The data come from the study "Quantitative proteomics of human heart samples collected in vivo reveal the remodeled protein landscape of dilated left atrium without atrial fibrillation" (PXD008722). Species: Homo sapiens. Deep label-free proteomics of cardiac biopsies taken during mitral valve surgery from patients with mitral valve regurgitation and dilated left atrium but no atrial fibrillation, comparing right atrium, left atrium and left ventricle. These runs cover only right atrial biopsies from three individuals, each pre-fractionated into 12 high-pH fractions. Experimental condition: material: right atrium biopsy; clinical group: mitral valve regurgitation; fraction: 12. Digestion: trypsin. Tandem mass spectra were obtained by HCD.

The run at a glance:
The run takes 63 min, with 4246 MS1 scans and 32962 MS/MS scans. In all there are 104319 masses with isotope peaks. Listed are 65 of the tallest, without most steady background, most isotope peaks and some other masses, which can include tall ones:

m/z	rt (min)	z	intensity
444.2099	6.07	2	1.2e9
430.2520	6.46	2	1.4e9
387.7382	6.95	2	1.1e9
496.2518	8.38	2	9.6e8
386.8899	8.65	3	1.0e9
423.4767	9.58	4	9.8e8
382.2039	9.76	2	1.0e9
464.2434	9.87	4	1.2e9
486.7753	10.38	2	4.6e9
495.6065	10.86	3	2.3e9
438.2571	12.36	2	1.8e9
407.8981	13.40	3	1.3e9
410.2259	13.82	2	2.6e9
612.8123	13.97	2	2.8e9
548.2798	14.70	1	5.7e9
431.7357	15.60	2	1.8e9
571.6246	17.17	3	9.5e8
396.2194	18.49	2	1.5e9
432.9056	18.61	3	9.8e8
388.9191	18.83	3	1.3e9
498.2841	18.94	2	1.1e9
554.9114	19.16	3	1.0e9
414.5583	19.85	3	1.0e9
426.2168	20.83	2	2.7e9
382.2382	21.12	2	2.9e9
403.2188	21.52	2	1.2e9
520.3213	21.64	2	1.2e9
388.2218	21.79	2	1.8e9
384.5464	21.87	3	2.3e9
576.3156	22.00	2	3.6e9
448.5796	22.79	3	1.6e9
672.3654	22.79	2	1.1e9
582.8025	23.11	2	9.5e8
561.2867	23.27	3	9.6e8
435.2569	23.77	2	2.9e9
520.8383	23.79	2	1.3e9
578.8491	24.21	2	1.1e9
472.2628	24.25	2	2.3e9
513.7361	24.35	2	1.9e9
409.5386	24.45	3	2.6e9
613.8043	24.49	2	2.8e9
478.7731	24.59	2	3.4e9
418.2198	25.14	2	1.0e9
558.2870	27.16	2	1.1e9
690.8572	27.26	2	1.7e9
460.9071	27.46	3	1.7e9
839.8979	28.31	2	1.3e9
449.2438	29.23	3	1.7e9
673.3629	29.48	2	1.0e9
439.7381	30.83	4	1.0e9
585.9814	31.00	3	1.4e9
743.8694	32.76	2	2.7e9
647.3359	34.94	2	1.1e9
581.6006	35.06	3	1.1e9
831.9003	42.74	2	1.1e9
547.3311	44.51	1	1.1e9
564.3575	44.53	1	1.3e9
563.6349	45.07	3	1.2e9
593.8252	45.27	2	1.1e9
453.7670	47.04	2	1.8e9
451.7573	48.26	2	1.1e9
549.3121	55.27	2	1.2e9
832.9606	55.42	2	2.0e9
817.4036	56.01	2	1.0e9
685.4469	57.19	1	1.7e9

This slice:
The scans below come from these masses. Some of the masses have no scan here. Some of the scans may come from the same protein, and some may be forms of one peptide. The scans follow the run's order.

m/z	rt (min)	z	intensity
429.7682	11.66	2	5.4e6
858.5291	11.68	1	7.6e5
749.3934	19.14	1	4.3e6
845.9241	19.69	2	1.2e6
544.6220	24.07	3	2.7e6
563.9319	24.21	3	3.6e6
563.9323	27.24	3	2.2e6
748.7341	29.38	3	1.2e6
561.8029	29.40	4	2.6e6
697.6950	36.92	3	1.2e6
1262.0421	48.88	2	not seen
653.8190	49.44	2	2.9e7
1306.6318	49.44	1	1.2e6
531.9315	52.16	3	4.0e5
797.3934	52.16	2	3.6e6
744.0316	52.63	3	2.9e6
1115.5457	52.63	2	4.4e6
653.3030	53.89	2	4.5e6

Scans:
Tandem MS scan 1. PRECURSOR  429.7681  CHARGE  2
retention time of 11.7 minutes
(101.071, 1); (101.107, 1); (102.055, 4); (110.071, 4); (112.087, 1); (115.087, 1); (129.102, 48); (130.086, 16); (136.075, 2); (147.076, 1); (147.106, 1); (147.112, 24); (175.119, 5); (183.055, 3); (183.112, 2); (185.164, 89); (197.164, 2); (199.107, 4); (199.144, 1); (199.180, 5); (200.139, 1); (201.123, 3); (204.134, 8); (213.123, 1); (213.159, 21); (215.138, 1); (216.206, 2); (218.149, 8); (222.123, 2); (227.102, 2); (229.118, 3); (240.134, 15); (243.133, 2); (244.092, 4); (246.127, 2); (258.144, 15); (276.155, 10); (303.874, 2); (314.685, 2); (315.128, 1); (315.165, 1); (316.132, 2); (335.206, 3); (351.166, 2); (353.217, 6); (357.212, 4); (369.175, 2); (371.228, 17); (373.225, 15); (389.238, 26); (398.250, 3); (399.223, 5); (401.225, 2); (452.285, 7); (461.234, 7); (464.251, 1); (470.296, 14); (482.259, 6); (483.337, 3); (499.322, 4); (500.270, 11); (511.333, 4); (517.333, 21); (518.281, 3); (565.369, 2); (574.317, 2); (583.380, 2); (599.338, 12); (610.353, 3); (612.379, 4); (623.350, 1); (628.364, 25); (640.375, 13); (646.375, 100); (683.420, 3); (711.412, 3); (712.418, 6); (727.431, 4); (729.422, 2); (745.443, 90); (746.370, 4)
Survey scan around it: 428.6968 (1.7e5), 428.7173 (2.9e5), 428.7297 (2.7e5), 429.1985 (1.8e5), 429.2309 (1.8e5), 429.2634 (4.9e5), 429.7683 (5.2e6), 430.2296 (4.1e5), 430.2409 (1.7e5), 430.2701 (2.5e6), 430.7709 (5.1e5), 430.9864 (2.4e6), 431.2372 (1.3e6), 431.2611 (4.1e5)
Peaks accounted for: 101.107 (immonium K), 102.055 (immonium E), 129.102 (y1-H2O), 130.086 (y1-NH3), 147.112 (y1), 185.164 (a2), 201.123 (internal VE-CO), 213.159 (b2), 215.138 (internal LE-CO), 229.118 (internal VE), 243.133 (internal LE), 258.144 (y2-H2O), 276.155 (y2), 314.685 (y5-H2O^2), 357.212 (internal VEK), 371.228 (y3-H2O), 373.225 (y6^2), 389.238 (y3), 452.285 (b4-H2O), 470.296 (b4), 499.322 (y4-H2O), 500.270 (internal EKLE), 517.333 (y4), 565.369 (b5-H2O), 583.380 (b5), 628.364 (y5-H2O), 646.375 (y5), 712.418 (b6), 727.431 (y6-H2O), 745.443 (y6)
Possible identities:
1. IVEKLEK	fairly high
2. LVEKLEK	very low
Source protein: Trifunctional enzyme subunit alpha, mitochondrial (HADHA, P40939) (or a close relative)

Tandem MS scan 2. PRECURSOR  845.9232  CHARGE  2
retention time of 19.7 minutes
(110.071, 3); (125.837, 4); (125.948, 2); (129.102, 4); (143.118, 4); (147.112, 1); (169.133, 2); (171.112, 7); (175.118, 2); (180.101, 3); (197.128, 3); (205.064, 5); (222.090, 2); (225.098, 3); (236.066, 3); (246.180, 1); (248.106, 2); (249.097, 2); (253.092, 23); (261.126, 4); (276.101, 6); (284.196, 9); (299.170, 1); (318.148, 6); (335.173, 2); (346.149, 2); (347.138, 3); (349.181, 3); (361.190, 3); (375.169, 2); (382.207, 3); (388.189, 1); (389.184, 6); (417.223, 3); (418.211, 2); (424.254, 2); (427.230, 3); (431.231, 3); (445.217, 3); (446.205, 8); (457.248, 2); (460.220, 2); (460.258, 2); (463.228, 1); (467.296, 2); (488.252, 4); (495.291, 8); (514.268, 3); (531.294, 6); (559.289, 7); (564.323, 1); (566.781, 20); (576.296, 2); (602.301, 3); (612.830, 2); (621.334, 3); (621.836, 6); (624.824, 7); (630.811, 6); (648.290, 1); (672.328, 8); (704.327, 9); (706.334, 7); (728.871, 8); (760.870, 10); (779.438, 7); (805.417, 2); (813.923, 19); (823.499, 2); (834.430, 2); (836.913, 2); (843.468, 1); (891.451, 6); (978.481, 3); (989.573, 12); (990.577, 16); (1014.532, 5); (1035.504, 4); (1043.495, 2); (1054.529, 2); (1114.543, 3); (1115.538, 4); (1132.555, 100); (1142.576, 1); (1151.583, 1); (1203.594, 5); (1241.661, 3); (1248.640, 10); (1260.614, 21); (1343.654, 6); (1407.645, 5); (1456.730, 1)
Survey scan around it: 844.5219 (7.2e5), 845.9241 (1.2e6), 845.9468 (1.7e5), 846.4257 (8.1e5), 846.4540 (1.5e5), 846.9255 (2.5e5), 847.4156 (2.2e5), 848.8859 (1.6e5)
Peaks accounted for: no assignments
Possible identities: no confident match

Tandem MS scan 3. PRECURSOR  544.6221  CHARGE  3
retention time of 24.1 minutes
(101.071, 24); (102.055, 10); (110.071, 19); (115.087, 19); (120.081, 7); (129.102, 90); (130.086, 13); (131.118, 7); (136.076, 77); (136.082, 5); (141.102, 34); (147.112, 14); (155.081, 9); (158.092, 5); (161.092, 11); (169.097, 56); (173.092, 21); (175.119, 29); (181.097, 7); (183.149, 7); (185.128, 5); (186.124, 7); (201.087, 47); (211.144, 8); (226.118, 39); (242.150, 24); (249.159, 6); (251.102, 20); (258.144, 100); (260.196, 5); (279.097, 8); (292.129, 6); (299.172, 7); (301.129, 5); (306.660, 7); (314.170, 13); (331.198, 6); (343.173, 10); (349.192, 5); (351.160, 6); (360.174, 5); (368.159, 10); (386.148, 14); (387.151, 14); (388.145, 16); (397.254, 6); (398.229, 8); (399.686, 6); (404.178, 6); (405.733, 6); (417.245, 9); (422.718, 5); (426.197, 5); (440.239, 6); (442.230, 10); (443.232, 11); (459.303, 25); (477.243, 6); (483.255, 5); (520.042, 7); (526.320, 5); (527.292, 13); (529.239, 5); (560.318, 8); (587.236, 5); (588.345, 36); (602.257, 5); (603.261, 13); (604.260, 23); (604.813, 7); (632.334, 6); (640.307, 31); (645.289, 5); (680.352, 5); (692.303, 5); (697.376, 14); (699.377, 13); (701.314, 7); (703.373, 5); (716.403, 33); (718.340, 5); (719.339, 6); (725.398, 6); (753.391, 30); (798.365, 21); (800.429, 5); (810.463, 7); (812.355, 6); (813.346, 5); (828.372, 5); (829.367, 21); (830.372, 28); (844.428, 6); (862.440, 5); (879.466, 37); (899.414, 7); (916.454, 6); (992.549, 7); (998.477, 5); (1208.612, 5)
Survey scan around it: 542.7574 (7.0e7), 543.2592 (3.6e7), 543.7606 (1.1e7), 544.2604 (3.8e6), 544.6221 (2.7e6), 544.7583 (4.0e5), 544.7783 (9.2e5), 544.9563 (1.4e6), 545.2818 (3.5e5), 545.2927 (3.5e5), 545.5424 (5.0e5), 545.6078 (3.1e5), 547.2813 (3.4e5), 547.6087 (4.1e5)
Peaks accounted for: 101.071 (immonium Q), 102.055 (immonium E), 120.081 (immonium F), 136.076 (immonium Y), 158.092 (y1-NH3), 175.119 (y1), 368.159 (internal GFY), 440.239 (y7^2), 459.303 (y4), 477.243 (b5), 588.345 (y5), 640.307 (b6), 680.352 (y11^2), 699.377 (y6-NH3), 716.403 (y6), 725.398 (a7), 753.391 (b7), 862.440 (y7-NH3), 879.466 (y7), 916.454 (b8), 992.549 (y8)
Possible identities:
1. SGKGFYIYQEGVKR	high
Source protein: Trifunctional enzyme subunit alpha, mitochondrial (HADHA, P40939)
Apparently also in the isolation window: TKGPDAASKLPLVTPHTQC[Carbamidomethyl]R, charge 4, m/z 545.04; its peaks: 701.314 (y5), 798.365 (y6), 899.414 (y7), 998.477 (y8), 1208.612 (y10)

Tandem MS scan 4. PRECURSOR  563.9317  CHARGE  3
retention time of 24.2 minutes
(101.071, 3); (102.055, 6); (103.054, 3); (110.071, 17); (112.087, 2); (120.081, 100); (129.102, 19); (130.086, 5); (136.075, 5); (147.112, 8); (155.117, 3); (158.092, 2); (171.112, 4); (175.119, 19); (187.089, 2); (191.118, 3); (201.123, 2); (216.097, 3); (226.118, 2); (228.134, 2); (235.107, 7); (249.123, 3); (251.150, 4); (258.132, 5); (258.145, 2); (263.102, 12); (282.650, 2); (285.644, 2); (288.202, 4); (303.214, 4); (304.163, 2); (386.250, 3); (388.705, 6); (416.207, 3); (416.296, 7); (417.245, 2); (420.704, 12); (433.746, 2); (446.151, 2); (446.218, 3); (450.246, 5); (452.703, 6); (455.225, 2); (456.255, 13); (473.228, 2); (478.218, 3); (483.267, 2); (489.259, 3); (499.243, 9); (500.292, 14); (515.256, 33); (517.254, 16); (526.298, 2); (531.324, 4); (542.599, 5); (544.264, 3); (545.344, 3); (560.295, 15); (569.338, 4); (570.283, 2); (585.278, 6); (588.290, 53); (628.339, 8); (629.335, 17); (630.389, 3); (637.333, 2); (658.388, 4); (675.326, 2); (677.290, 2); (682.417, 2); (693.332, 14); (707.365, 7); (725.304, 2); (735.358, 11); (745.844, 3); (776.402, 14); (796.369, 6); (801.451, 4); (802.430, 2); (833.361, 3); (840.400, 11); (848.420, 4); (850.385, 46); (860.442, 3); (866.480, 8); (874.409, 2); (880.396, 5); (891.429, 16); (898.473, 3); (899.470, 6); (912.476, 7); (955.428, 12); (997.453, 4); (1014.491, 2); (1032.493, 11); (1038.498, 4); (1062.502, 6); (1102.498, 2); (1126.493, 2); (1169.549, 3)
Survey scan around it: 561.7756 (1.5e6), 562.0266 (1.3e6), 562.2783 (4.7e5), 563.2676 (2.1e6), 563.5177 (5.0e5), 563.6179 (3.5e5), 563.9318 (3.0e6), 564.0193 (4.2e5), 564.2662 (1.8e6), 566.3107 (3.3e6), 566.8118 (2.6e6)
Peaks accounted for: 102.055 (immonium E), 112.087 (immonium R-NH3), 120.081 (immonium F), 158.092 (y1-NH3), 175.119 (y1), 235.107 (internal FD-CO), 263.102 (internal FD), 282.650 (y4^2), 285.644 (b6-H2O^2), 303.214 (y2), 386.250 (y3-CH4SO), 388.705 (y6-CH4SO^2), 416.207 (b4), 420.704 (y6^2), 446.218 (y7-CH4SO^2), 450.246 (y3), 478.218 (y7^2), 489.259 (a5), 499.243 (b5-H2O), 500.292 (y4-CH4SO), 517.254 (b5), 542.599 (prec-CH4SO^3), 560.295 (a6), 570.283 (b6-H2O), 588.290 (b6), 629.335 (y5-CH4SO), 675.326 (y5-H2O), 693.332 (y5), 707.365 (a7), 735.358 (b7), 776.402 (y6-CH4SO), 833.361 (b8-NH3), 840.400 (y6), 850.385 (b8), 891.429 (y7-CH4SO), 955.428 (y7), 997.453 (b9), 1038.498 (y8-CH4SO), 1102.498 (y8), 1126.493 (b10)
Possible identities:
1. RMAGTAFDFENM[Oxidation]KR	high
Source protein: Rab GDP dissociation inhibitor alpha (GDI1, P31150)

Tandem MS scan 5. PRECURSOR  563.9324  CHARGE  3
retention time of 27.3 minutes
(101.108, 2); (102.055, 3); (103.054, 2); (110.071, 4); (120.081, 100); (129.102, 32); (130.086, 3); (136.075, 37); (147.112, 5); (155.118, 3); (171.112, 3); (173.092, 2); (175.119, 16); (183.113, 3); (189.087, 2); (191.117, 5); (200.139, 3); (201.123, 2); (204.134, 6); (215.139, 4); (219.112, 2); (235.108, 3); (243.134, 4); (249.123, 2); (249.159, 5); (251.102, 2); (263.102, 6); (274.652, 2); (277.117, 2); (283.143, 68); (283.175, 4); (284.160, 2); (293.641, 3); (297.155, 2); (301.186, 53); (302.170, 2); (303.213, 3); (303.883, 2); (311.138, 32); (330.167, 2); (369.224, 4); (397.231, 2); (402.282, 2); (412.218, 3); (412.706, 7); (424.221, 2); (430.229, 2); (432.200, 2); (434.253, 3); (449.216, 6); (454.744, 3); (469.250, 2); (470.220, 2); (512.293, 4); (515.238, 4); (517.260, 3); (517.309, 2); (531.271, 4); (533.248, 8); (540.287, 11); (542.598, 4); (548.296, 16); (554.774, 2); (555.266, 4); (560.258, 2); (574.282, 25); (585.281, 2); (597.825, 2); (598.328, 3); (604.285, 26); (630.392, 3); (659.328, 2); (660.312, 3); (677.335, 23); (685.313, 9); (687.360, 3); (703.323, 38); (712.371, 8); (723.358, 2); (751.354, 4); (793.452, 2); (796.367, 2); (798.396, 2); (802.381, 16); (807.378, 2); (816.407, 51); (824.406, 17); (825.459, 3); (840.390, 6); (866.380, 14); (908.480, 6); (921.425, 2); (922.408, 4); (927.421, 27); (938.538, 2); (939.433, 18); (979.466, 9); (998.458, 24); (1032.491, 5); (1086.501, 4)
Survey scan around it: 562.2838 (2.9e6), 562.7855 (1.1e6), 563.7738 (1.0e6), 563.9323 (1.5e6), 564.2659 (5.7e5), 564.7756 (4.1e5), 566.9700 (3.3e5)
Peaks accounted for: 101.108 (immonium K), 102.055 (immonium E), 120.081 (immonium F), 175.119 (y1), 274.652 (y4^2), 293.641 (b6-H2O^2), 303.213 (y2), 330.167 (y5-H2O^2), 412.706 (y6^2), 432.200 (b4), 434.253 (y3), 469.250 (b5-CH4SO), 470.220 (y7^2), 515.238 (b5-H2O), 531.271 (y4-NH3), 533.248 (b5), 540.287 (b6-CH4SO), 542.598 (prec-CH4SO^3), 548.296 (y4), 604.285 (b6), 659.328 (y5-H2O), 660.312 (y5-NH3), 677.335 (y5), 685.313 (y12-NH3^2), 687.360 (b7-CH4SO), 723.358 (a7), 751.354 (b7), 802.381 (b8-CH4SO), 807.378 (y6-NH3), 824.406 (y6), 866.380 (b8), 921.425 (y7-H2O), 922.408 (y7-NH3), 939.433 (y7), 1086.501 (y8)
Possible identities:
1. RM[Oxidation]AGTAFDFENMKR	high
Source protein: Rab GDP dissociation inhibitor alpha (GDI1, P31150)
Apparently also in the isolation window: FYIEGSEPGK, charge 2, m/z 563.77; its peaks: 147.112 (y1), 204.134 (y2), 301.186 (y3), 311.138 (b2), 424.221 (b3), 430.229 (y4), 517.260 (y5), 574.282 (y6), 703.323 (y7), 816.407 (y8), 979.466 (y9)

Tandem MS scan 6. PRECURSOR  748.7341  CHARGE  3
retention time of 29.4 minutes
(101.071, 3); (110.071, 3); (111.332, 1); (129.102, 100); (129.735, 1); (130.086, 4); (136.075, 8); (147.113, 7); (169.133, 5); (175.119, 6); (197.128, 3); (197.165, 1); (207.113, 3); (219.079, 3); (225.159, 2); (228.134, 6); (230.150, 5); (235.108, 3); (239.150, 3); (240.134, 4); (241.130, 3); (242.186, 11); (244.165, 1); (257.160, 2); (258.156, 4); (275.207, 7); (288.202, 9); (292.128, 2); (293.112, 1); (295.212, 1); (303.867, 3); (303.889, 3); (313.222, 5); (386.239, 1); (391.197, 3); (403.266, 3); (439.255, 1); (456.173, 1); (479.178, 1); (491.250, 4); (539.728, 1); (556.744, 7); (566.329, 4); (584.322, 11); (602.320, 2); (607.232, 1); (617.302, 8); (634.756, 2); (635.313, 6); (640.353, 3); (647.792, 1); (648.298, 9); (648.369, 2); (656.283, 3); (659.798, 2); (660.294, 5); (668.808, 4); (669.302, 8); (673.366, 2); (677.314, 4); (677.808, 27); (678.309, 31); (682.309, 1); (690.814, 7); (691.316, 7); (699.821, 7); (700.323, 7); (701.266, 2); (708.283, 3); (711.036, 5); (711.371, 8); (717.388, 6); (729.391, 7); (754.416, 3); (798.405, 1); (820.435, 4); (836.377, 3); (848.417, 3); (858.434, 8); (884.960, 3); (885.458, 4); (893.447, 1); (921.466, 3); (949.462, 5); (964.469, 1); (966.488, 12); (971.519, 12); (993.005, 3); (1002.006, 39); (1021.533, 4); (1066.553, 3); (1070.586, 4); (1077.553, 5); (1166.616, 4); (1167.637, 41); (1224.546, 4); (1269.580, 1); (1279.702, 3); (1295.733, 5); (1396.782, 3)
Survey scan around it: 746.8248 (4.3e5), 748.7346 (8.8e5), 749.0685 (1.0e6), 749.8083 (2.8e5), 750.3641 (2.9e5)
Peaks accounted for: 101.071 (immonium Q), 129.102 (y1-H2O), 130.086 (y1-NH3), 136.075 (immonium Y), 147.113 (y1), 225.159 (b2-NH3), 242.186 (b2), 275.207 (y2), 295.212 (b3-H2O), 313.222 (b3), 386.239 (y3-NH3), 403.266 (y3), 439.255 (internal PVLE), 456.173 (internal EYY), 479.178 (internal AYED), 566.329 (y4), 584.322 (y9^2), 602.320 (internal PVLEY), 648.369 (y10^2), 711.036 (y17^3), 711.371 (y17^3+i), 729.391 (y5), 754.416 (y12-NH3^2), 820.435 (y13^2), 848.417 (b7), 858.434 (y6), 884.960 (y14^2), 885.458 (y14^2+i), 921.466 (b15^2), 949.462 (b8), 966.488 (y15^2), 971.519 (y7), 993.005 (y16-H2O^2), 1002.006 (y16^2), 1070.586 (y8), 1077.553 (b9), 1167.637 (y9), 1295.733 (y10), 1396.782 (y11)
Possible identities:
1. LKAYEDQTKPVLEYYQKK	high
Source protein: GTP:AMP phosphotransferase AK3, mitochondrial (AK3, Q9UIJ7)

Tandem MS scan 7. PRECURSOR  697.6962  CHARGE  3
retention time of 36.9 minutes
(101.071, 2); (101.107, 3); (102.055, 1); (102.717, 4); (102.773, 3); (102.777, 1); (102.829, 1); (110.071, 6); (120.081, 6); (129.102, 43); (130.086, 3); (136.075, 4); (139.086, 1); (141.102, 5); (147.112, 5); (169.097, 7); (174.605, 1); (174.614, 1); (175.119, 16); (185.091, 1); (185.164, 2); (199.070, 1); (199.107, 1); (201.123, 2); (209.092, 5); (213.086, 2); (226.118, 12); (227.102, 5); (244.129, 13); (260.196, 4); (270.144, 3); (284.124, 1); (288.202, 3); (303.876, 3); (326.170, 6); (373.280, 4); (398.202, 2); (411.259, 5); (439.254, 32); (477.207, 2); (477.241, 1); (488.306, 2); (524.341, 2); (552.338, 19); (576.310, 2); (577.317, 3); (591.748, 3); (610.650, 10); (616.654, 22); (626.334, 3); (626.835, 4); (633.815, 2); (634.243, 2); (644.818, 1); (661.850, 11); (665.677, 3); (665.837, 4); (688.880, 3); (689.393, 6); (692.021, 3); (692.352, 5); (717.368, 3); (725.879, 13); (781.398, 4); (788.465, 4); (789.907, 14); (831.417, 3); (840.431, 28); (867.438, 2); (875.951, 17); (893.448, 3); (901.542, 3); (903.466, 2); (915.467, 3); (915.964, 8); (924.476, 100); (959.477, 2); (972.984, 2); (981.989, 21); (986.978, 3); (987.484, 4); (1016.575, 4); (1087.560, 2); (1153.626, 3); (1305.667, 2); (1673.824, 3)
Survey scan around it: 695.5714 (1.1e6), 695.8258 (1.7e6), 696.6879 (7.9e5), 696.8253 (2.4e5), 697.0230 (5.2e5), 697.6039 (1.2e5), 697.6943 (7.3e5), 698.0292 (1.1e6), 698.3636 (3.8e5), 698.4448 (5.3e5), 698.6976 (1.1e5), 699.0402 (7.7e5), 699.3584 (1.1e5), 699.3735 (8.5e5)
Peaks accounted for: 101.071 (immonium Q), 101.107 (a1), 120.081 (immonium F), 141.102 (internal PA-CO), 169.097 (internal PA), 175.119 (y1), 185.091 (internal DP-CO), 213.086 (internal DP), 226.118 (b2-H2O), 227.102 (b2-NH3), 244.129 (b2), 270.144 (internal PAT), 284.124 (internal DPA), 398.202 (internal PATQ), 616.654 (y16^3), 626.334 (y10^2), 626.835 (y10^2+i), 661.850 (y11^2), 692.021 (prec-NH3^3), 692.352 (prec-NH3^3+i), 717.368 (y12-NH3^2), 725.879 (y12^2), 781.398 (y13-NH3^2), 789.907 (y13^2), 867.438 (y15-NH3^2), 875.951 (y15^2), 915.467 (y16-H2O^2), 915.964 (y16-NH3^2), 924.476 (y16^2), 972.984 (y17-H2O^2), 981.989 (y17^2), 987.484 (b9), 1087.560 (y9-NH3), 1305.667 (y11-NH3)
Possible identities:
1. KDPATQQAFVFGQNLRDR	high
Source protein: Ran-binding protein 3 (RANBP3, Q9H6Z4)

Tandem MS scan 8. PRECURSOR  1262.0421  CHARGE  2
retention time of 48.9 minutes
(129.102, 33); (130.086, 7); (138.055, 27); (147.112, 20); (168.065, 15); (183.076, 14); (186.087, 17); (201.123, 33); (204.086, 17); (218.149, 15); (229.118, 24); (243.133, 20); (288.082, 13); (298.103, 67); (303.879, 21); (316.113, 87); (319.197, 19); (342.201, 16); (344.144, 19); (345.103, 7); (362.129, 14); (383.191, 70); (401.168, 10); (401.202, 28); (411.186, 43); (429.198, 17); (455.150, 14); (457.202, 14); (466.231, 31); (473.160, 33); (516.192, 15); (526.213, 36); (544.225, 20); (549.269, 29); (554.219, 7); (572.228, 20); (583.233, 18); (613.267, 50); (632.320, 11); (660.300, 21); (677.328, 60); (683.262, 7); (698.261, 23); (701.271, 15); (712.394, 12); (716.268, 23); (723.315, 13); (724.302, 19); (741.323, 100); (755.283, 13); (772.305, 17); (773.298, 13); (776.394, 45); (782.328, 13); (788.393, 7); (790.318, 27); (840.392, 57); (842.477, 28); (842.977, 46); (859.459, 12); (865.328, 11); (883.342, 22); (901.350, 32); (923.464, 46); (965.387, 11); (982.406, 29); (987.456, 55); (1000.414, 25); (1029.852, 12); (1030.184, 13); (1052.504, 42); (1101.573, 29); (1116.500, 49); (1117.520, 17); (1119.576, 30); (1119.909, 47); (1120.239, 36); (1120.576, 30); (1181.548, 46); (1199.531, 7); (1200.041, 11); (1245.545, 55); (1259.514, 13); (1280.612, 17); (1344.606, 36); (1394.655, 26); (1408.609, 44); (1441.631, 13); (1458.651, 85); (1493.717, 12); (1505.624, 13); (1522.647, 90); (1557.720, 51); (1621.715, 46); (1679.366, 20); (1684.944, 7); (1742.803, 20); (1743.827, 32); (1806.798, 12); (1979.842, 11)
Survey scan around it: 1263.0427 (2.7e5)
Peaks accounted for: no assignments
Possible identities: unidentified

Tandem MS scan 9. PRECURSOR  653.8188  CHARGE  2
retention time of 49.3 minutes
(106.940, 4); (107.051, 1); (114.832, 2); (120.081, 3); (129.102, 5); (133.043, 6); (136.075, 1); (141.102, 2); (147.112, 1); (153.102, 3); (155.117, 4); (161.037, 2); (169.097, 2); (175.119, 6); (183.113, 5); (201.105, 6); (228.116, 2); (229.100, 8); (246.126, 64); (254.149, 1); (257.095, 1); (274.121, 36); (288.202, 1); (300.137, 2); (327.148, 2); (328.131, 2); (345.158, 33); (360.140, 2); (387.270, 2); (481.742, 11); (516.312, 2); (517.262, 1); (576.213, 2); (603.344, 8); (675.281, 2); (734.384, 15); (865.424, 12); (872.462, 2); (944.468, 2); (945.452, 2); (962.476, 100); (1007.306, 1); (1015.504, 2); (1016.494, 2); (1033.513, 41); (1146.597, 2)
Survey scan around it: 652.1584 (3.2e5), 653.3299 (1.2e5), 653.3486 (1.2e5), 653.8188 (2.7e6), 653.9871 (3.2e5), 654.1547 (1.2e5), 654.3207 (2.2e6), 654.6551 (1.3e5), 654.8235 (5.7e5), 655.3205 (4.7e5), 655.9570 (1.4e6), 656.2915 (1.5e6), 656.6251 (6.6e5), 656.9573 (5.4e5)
Peaks accounted for: 133.043 (a1), 141.102 (internal AP-CO), 169.097 (internal AP), 175.119 (y1), 201.105 (internal PM-CO), 229.100 (internal PM), 246.126 (a2), 274.121 (b2), 288.202 (y2), 300.137 (internal APM), 327.148 (b3-H2O), 345.158 (b3), 360.140 (internal PMM), 387.270 (y3), 481.742 (y8^2), 516.312 (y4), 517.262 (y9^2), 576.213 (internal PMMSE), 603.344 (y5), 675.281 (internal PMMSEV), 734.384 (y6), 865.424 (y7), 944.468 (y8-H2O), 945.452 (y8-NH3), 962.476 (y8), 1015.504 (y9-H2O), 1016.494 (y9-NH3), 1033.513 (y9), 1146.597 (y10)
Possible identities:
1. C[Carbamidomethyl]LAPMMSEVIR	high
Source protein: Trifunctional enzyme subunit alpha, mitochondrial (HADHA, P40939)

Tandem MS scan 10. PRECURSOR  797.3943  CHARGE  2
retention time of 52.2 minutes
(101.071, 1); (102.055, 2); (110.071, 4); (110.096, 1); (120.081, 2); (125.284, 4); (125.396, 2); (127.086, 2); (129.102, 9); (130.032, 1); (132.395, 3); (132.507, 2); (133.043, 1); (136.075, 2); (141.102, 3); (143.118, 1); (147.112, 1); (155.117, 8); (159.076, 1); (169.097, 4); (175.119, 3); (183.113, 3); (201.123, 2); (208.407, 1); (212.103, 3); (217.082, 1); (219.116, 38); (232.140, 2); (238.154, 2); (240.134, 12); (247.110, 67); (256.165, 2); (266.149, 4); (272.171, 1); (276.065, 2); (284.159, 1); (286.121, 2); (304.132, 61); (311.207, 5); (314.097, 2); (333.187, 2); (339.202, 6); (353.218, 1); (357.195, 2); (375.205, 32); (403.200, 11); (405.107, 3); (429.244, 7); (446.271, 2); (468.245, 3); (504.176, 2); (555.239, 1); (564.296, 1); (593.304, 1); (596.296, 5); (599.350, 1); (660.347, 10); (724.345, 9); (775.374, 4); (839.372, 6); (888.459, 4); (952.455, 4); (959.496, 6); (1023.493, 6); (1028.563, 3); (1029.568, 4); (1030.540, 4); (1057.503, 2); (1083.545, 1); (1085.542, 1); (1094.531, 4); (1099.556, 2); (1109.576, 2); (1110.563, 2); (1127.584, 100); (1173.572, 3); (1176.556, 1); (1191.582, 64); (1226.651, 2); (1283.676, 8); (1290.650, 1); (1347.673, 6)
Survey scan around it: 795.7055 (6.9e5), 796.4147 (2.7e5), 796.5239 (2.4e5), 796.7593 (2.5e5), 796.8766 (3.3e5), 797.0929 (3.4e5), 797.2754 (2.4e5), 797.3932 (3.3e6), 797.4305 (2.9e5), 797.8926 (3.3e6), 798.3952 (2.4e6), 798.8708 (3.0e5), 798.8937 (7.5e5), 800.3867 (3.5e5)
Peaks accounted for: 141.102 (internal PA-CO), 159.076 (internal TG), 169.097 (internal PA), 175.119 (y1), 183.113 (b2-CH4SO), 219.116 (a2), 232.140 (y2), 240.134 (b3-CH4SO), 247.110 (b2), 256.165 (internal VGV), 286.121 (b3-H2O), 304.132 (b3), 333.187 (y3), 339.202 (b4-CH4SO), 353.218 (internal VGVP), 375.205 (a4), 403.200 (b4), 429.244 (y4-NH3), 446.271 (y4), 468.245 (internal PAALD), 564.296 (y11-CH4SO^2), 593.304 (y5), 596.296 (y11^2), 660.347 (y6-CH4SO), 724.345 (y6), 775.374 (y7-CH4SO), 839.372 (y7), 888.459 (y8-CH4SO), 952.455 (y8), 959.496 (y9-CH4SO), 1023.493 (y9), 1094.531 (y10), 1127.584 (y11-CH4SO), 1173.572 (y11-H2O), 1191.582 (y11), 1226.651 (y12-CH4SO), 1283.676 (y13-CH4SO), 1290.650 (y12), 1347.673 (y13)
Possible identities:
1. M[Oxidation]VGVPAALDMM[Oxidation]LTGR	fairly high
2. M[Oxidation]VGVPAALDM[Oxidation]MLTGR	very low
Source protein: Trifunctional enzyme subunit alpha, mitochondrial (HADHA, P40939)

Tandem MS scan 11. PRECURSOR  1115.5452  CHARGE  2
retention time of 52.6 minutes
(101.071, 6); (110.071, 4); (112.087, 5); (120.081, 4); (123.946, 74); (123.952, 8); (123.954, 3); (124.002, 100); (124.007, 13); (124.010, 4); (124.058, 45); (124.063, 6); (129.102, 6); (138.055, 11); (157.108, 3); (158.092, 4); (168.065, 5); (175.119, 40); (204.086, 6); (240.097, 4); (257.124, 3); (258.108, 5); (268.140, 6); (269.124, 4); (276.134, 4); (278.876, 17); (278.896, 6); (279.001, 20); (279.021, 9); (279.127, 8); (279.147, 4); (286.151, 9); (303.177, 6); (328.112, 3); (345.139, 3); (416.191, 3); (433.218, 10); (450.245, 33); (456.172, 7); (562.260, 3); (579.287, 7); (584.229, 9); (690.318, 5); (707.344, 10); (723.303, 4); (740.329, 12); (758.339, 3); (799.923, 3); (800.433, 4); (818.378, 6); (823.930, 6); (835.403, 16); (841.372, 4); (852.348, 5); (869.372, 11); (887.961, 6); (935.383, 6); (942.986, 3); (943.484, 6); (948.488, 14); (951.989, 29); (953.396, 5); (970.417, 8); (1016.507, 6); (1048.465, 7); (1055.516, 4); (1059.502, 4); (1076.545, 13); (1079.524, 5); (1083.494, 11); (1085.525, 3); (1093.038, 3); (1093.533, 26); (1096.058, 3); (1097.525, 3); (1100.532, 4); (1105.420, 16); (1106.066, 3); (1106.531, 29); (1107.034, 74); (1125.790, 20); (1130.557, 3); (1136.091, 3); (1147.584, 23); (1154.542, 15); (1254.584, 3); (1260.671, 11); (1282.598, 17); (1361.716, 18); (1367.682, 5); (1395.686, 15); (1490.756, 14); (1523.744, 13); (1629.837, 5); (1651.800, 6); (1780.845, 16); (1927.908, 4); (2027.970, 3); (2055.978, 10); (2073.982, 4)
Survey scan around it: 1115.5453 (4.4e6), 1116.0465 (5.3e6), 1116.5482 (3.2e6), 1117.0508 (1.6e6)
Peaks accounted for: 101.071 (immonium Q), 112.087 (immonium R-NH3), 120.081 (immonium F), 157.108 (y1-H2O), 158.092 (y1-NH3), 175.119 (y1), 240.097 (internal EQ-H2O), 257.124 (internal QQ), 258.108 (internal EQ), 276.134 (internal FQ), 286.151 (y2-NH3), 303.177 (y2), 328.112 (b3), 345.139 (internal SEQ), 433.218 (y3-NH3), 450.245 (y3), 456.172 (b4), 562.260 (y4-NH3), 579.287 (y4), 584.229 (b5), 690.318 (y5-NH3), 707.344 (y5), 723.303 (b6-NH3), 740.329 (b6), 818.378 (y6-NH3), 823.930 (y13^2), 835.403 (y6), 841.372 (a7), 852.348 (b7-NH3), 869.372 (b7), 887.961 (y14^2), 942.986 (y15-H2O^2), 943.484 (y15-NH3^2), 948.488 (y7), 951.989 (y15^2), 953.396 (b8-NH3), 970.417 (b8), 1016.507 (y16^2), 1055.516 (a9), 1076.545 (y8), 1083.494 (b9), 1106.531 (prec-H2O^2), 1107.034 (prec-NH3^2), 1130.557 (y9-NH3), 1147.584 (y9), 1154.542 (b10), 1260.671 (y10), 1282.598 (b11), 1361.716 (y11), 1367.682 (a12), 1395.686 (b12), 1490.756 (y12), 1523.744 (b13), 1629.837 (y13-NH3), 1651.800 (b14), 1780.845 (b15), 1927.908 (b16), 2027.970 (a17), 2055.978 (b17)
Possible identities:
1. [Gln->pyro-Glu]-QSEQQRETLAQLQQEFQR	high
Source protein: Prefoldin subunit 6 (PFDN6, O15212)

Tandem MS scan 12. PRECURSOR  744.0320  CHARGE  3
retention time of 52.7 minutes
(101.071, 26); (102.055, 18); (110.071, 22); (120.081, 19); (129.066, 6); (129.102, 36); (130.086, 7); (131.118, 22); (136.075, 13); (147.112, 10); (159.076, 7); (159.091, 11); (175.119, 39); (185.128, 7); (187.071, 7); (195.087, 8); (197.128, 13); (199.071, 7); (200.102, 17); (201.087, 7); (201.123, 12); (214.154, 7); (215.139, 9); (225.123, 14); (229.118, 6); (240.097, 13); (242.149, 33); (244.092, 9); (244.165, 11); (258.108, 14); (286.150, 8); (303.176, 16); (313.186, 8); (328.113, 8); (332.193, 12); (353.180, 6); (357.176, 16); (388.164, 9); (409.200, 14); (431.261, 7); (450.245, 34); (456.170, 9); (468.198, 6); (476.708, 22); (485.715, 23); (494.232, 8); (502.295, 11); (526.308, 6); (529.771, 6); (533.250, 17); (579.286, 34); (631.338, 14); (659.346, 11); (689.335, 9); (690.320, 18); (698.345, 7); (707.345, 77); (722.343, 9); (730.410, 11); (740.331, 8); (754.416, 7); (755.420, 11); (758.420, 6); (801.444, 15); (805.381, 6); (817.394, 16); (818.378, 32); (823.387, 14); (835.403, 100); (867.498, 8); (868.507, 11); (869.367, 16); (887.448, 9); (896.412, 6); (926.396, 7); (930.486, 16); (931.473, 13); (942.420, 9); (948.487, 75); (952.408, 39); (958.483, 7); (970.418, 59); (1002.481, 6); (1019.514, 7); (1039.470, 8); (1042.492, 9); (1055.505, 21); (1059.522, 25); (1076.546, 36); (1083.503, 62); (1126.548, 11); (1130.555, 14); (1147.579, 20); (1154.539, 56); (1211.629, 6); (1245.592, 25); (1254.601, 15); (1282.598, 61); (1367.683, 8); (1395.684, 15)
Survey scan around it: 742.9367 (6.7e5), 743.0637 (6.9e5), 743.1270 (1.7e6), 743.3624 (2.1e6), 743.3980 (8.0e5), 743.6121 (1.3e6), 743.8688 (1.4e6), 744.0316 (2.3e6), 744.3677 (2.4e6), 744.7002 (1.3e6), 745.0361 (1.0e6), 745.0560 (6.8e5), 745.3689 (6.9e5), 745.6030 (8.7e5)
Same neutral mass as scan 11, in a different charge state and at about the same time. Shared peaks include scan 11's y2, y3, y4, y5, y6, y7, y8 and y9.
Peaks accounted for: 101.071 (immonium Q), 102.055 (immonium E), 120.081 (immonium F), 175.119 (y1), 185.128 (internal LA), 197.128 (internal TL-H2O), 199.071 (b2), 200.102 (internal AQ), 214.154 (internal QL-CO), 215.139 (internal TL), 240.097 (internal EQ-H2O), 242.149 (internal QL), 258.108 (internal EQ), 286.150 (y2-NH3), 303.176 (y2), 313.186 (internal LAQ), 328.113 (b3), 409.200 (y6-H2O^2), 450.245 (y3), 456.170 (b4), 476.708 (b8-H2O^2), 485.715 (b8^2), 529.771 (y8-H2O^2), 533.250 (b9-H2O^2), 579.286 (y4), 689.335 (y5-H2O), 690.320 (y5-NH3), 698.345 (b12^2), 707.345 (y5), 740.331 (b6), 817.394 (y6-H2O), 818.378 (y6-NH3), 835.403 (y6), 869.367 (b7), 942.420 (a8), 948.487 (y7), 952.408 (b8-H2O), 970.418 (b8), 1055.505 (a9), 1059.522 (y8-NH3), 1076.546 (y8), 1083.503 (b9), 1126.548 (a10), 1130.555 (y9-NH3), 1147.579 (y9), 1154.539 (b10), 1254.601 (a11), 1282.598 (b11), 1367.683 (a12), 1395.684 (b12)
Possible identities:
1. [Gln->pyro-Glu]-QSEQQRETLAQLQQEFQR	high
Source protein: Prefoldin subunit 6 (PFDN6, O15212)

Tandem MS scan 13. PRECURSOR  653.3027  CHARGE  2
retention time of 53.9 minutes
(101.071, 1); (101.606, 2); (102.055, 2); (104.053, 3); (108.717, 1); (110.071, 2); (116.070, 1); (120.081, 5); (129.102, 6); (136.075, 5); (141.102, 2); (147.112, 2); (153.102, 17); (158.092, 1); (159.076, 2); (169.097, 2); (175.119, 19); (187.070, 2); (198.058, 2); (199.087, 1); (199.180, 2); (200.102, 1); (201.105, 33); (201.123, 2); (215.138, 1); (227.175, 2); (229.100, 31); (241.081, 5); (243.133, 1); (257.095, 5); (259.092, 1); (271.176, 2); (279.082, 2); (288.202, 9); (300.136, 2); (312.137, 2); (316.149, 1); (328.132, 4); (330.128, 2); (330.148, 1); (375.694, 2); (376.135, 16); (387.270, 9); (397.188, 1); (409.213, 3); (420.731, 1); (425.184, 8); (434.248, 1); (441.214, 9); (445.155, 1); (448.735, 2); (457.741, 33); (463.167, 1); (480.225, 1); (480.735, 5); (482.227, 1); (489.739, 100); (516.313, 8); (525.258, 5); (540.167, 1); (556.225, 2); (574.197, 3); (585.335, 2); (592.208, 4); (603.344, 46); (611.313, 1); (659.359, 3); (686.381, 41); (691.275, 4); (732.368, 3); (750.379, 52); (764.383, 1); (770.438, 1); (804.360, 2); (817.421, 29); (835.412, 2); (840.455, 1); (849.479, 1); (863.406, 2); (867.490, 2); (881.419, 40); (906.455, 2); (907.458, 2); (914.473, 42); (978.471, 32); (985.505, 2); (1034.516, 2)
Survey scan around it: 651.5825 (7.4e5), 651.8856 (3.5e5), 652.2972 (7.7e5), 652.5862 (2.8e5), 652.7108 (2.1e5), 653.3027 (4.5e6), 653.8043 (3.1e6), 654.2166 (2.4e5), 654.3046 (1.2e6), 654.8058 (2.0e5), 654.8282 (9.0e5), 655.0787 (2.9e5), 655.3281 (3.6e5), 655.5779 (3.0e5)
Relative to scan 9, the neutral mass is about 1.03 Da lighter. The peaks in common include scan 9's y1, y2, y3, y4 and y5.
Peaks accounted for: 102.055 (immonium E), 104.053 (immonium M), 141.102 (internal AP-CO), 158.092 (y1-NH3), 169.097 (internal AP), 175.119 (y1), 229.100 (a2), 257.095 (b2), 271.176 (y2-NH3), 279.082 (internal MM[Oxidation]), 288.202 (y2), 300.136 (a3), 316.149 (internal SEV), 328.132 (b3), 375.694 (y6^2), 376.135 (internal PMM[Oxidation]), 387.270 (y3), 397.188 (a4), 409.213 (y7-CH4SO^2), 425.184 (b4), 441.214 (y7^2), 457.741 (y8-CH4SO^2), 463.167 (internal PMM[Oxidation]S), 480.735 (y8-H2O^2), 489.739 (y8^2), 516.313 (y4), 525.258 (y9^2), 556.225 (b5), 585.335 (y5-H2O), 592.208 (internal PMM[Oxidation]SE), 603.344 (y5), 686.381 (y6-CH4SO), 691.275 (internal PMM[Oxidation]SEV), 732.368 (y6-H2O), 750.379 (y6), 817.421 (y7-CH4SO), 863.406 (y7-H2O), 881.419 (y7), 914.473 (y8-CH4SO), 978.471 (y8), 985.505 (y9-CH4SO)
Possible identities:
1. C[Pyro-carbamidomethyl]LAPMM[Oxidation]SEVIR	medium
Source protein: Trifunctional enzyme subunit alpha, mitochondrial (HADHA, P40939), if the peptide is right

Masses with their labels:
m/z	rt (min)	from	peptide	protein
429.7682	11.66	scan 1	IVEKLEK	HADHA (or a close relative)
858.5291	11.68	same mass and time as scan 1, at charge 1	IVEKLEK	HADHA (or a close relative)
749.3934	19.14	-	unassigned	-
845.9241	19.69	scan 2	unassigned	-
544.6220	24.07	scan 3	SGKGFYIYQEGVKR	HADHA
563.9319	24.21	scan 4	RMAGTAFDFENM[Oxidation]KR	GDI1
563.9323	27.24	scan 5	RM[Oxidation]AGTAFDFENMKR	GDI1
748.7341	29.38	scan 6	LKAYEDQTKPVLEYYQKK	AK3
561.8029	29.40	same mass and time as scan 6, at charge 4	LKAYEDQTKPVLEYYQKK	AK3
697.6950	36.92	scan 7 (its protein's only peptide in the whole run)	KDPATQQAFVFGQNLRDR	RANBP3 (rests on one peptide)
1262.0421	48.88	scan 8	unassigned	-
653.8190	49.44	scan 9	C[Carbamidomethyl]LAPMMSEVIR	HADHA
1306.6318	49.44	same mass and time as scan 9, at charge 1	C[Carbamidomethyl]LAPMMSEVIR	HADHA
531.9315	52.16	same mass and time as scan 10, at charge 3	M[Oxidation]VGVPAALDMM[Oxidation]LTGR (site uncertain)	HADHA
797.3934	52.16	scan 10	M[Oxidation]VGVPAALDMM[Oxidation]LTGR (site uncertain)	HADHA
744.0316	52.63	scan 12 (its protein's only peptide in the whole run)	[Gln->pyro-Glu]-QSEQQRETLAQLQQEFQR	PFDN6 (rests on one peptide)
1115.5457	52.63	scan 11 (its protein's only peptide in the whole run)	[Gln->pyro-Glu]-QSEQQRETLAQLQQEFQR	PFDN6 (rests on one peptide)
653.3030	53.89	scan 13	C[Pyro-carbamidomethyl]LAPMM[Oxidation]SEVIR (uncertain)	HADHA, if the peptide is right

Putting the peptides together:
- Scans 1, 3, 9 and 10: 4 peptides of Trifunctional enzyme subunit alpha, mitochondrial (HADHA, P40939). These scans cover residues 126-132, 191-205, 550-560 and 632-645 of its 763 residues. 1 of the peptides could also come from a close relative. Scan 13 may belong here too.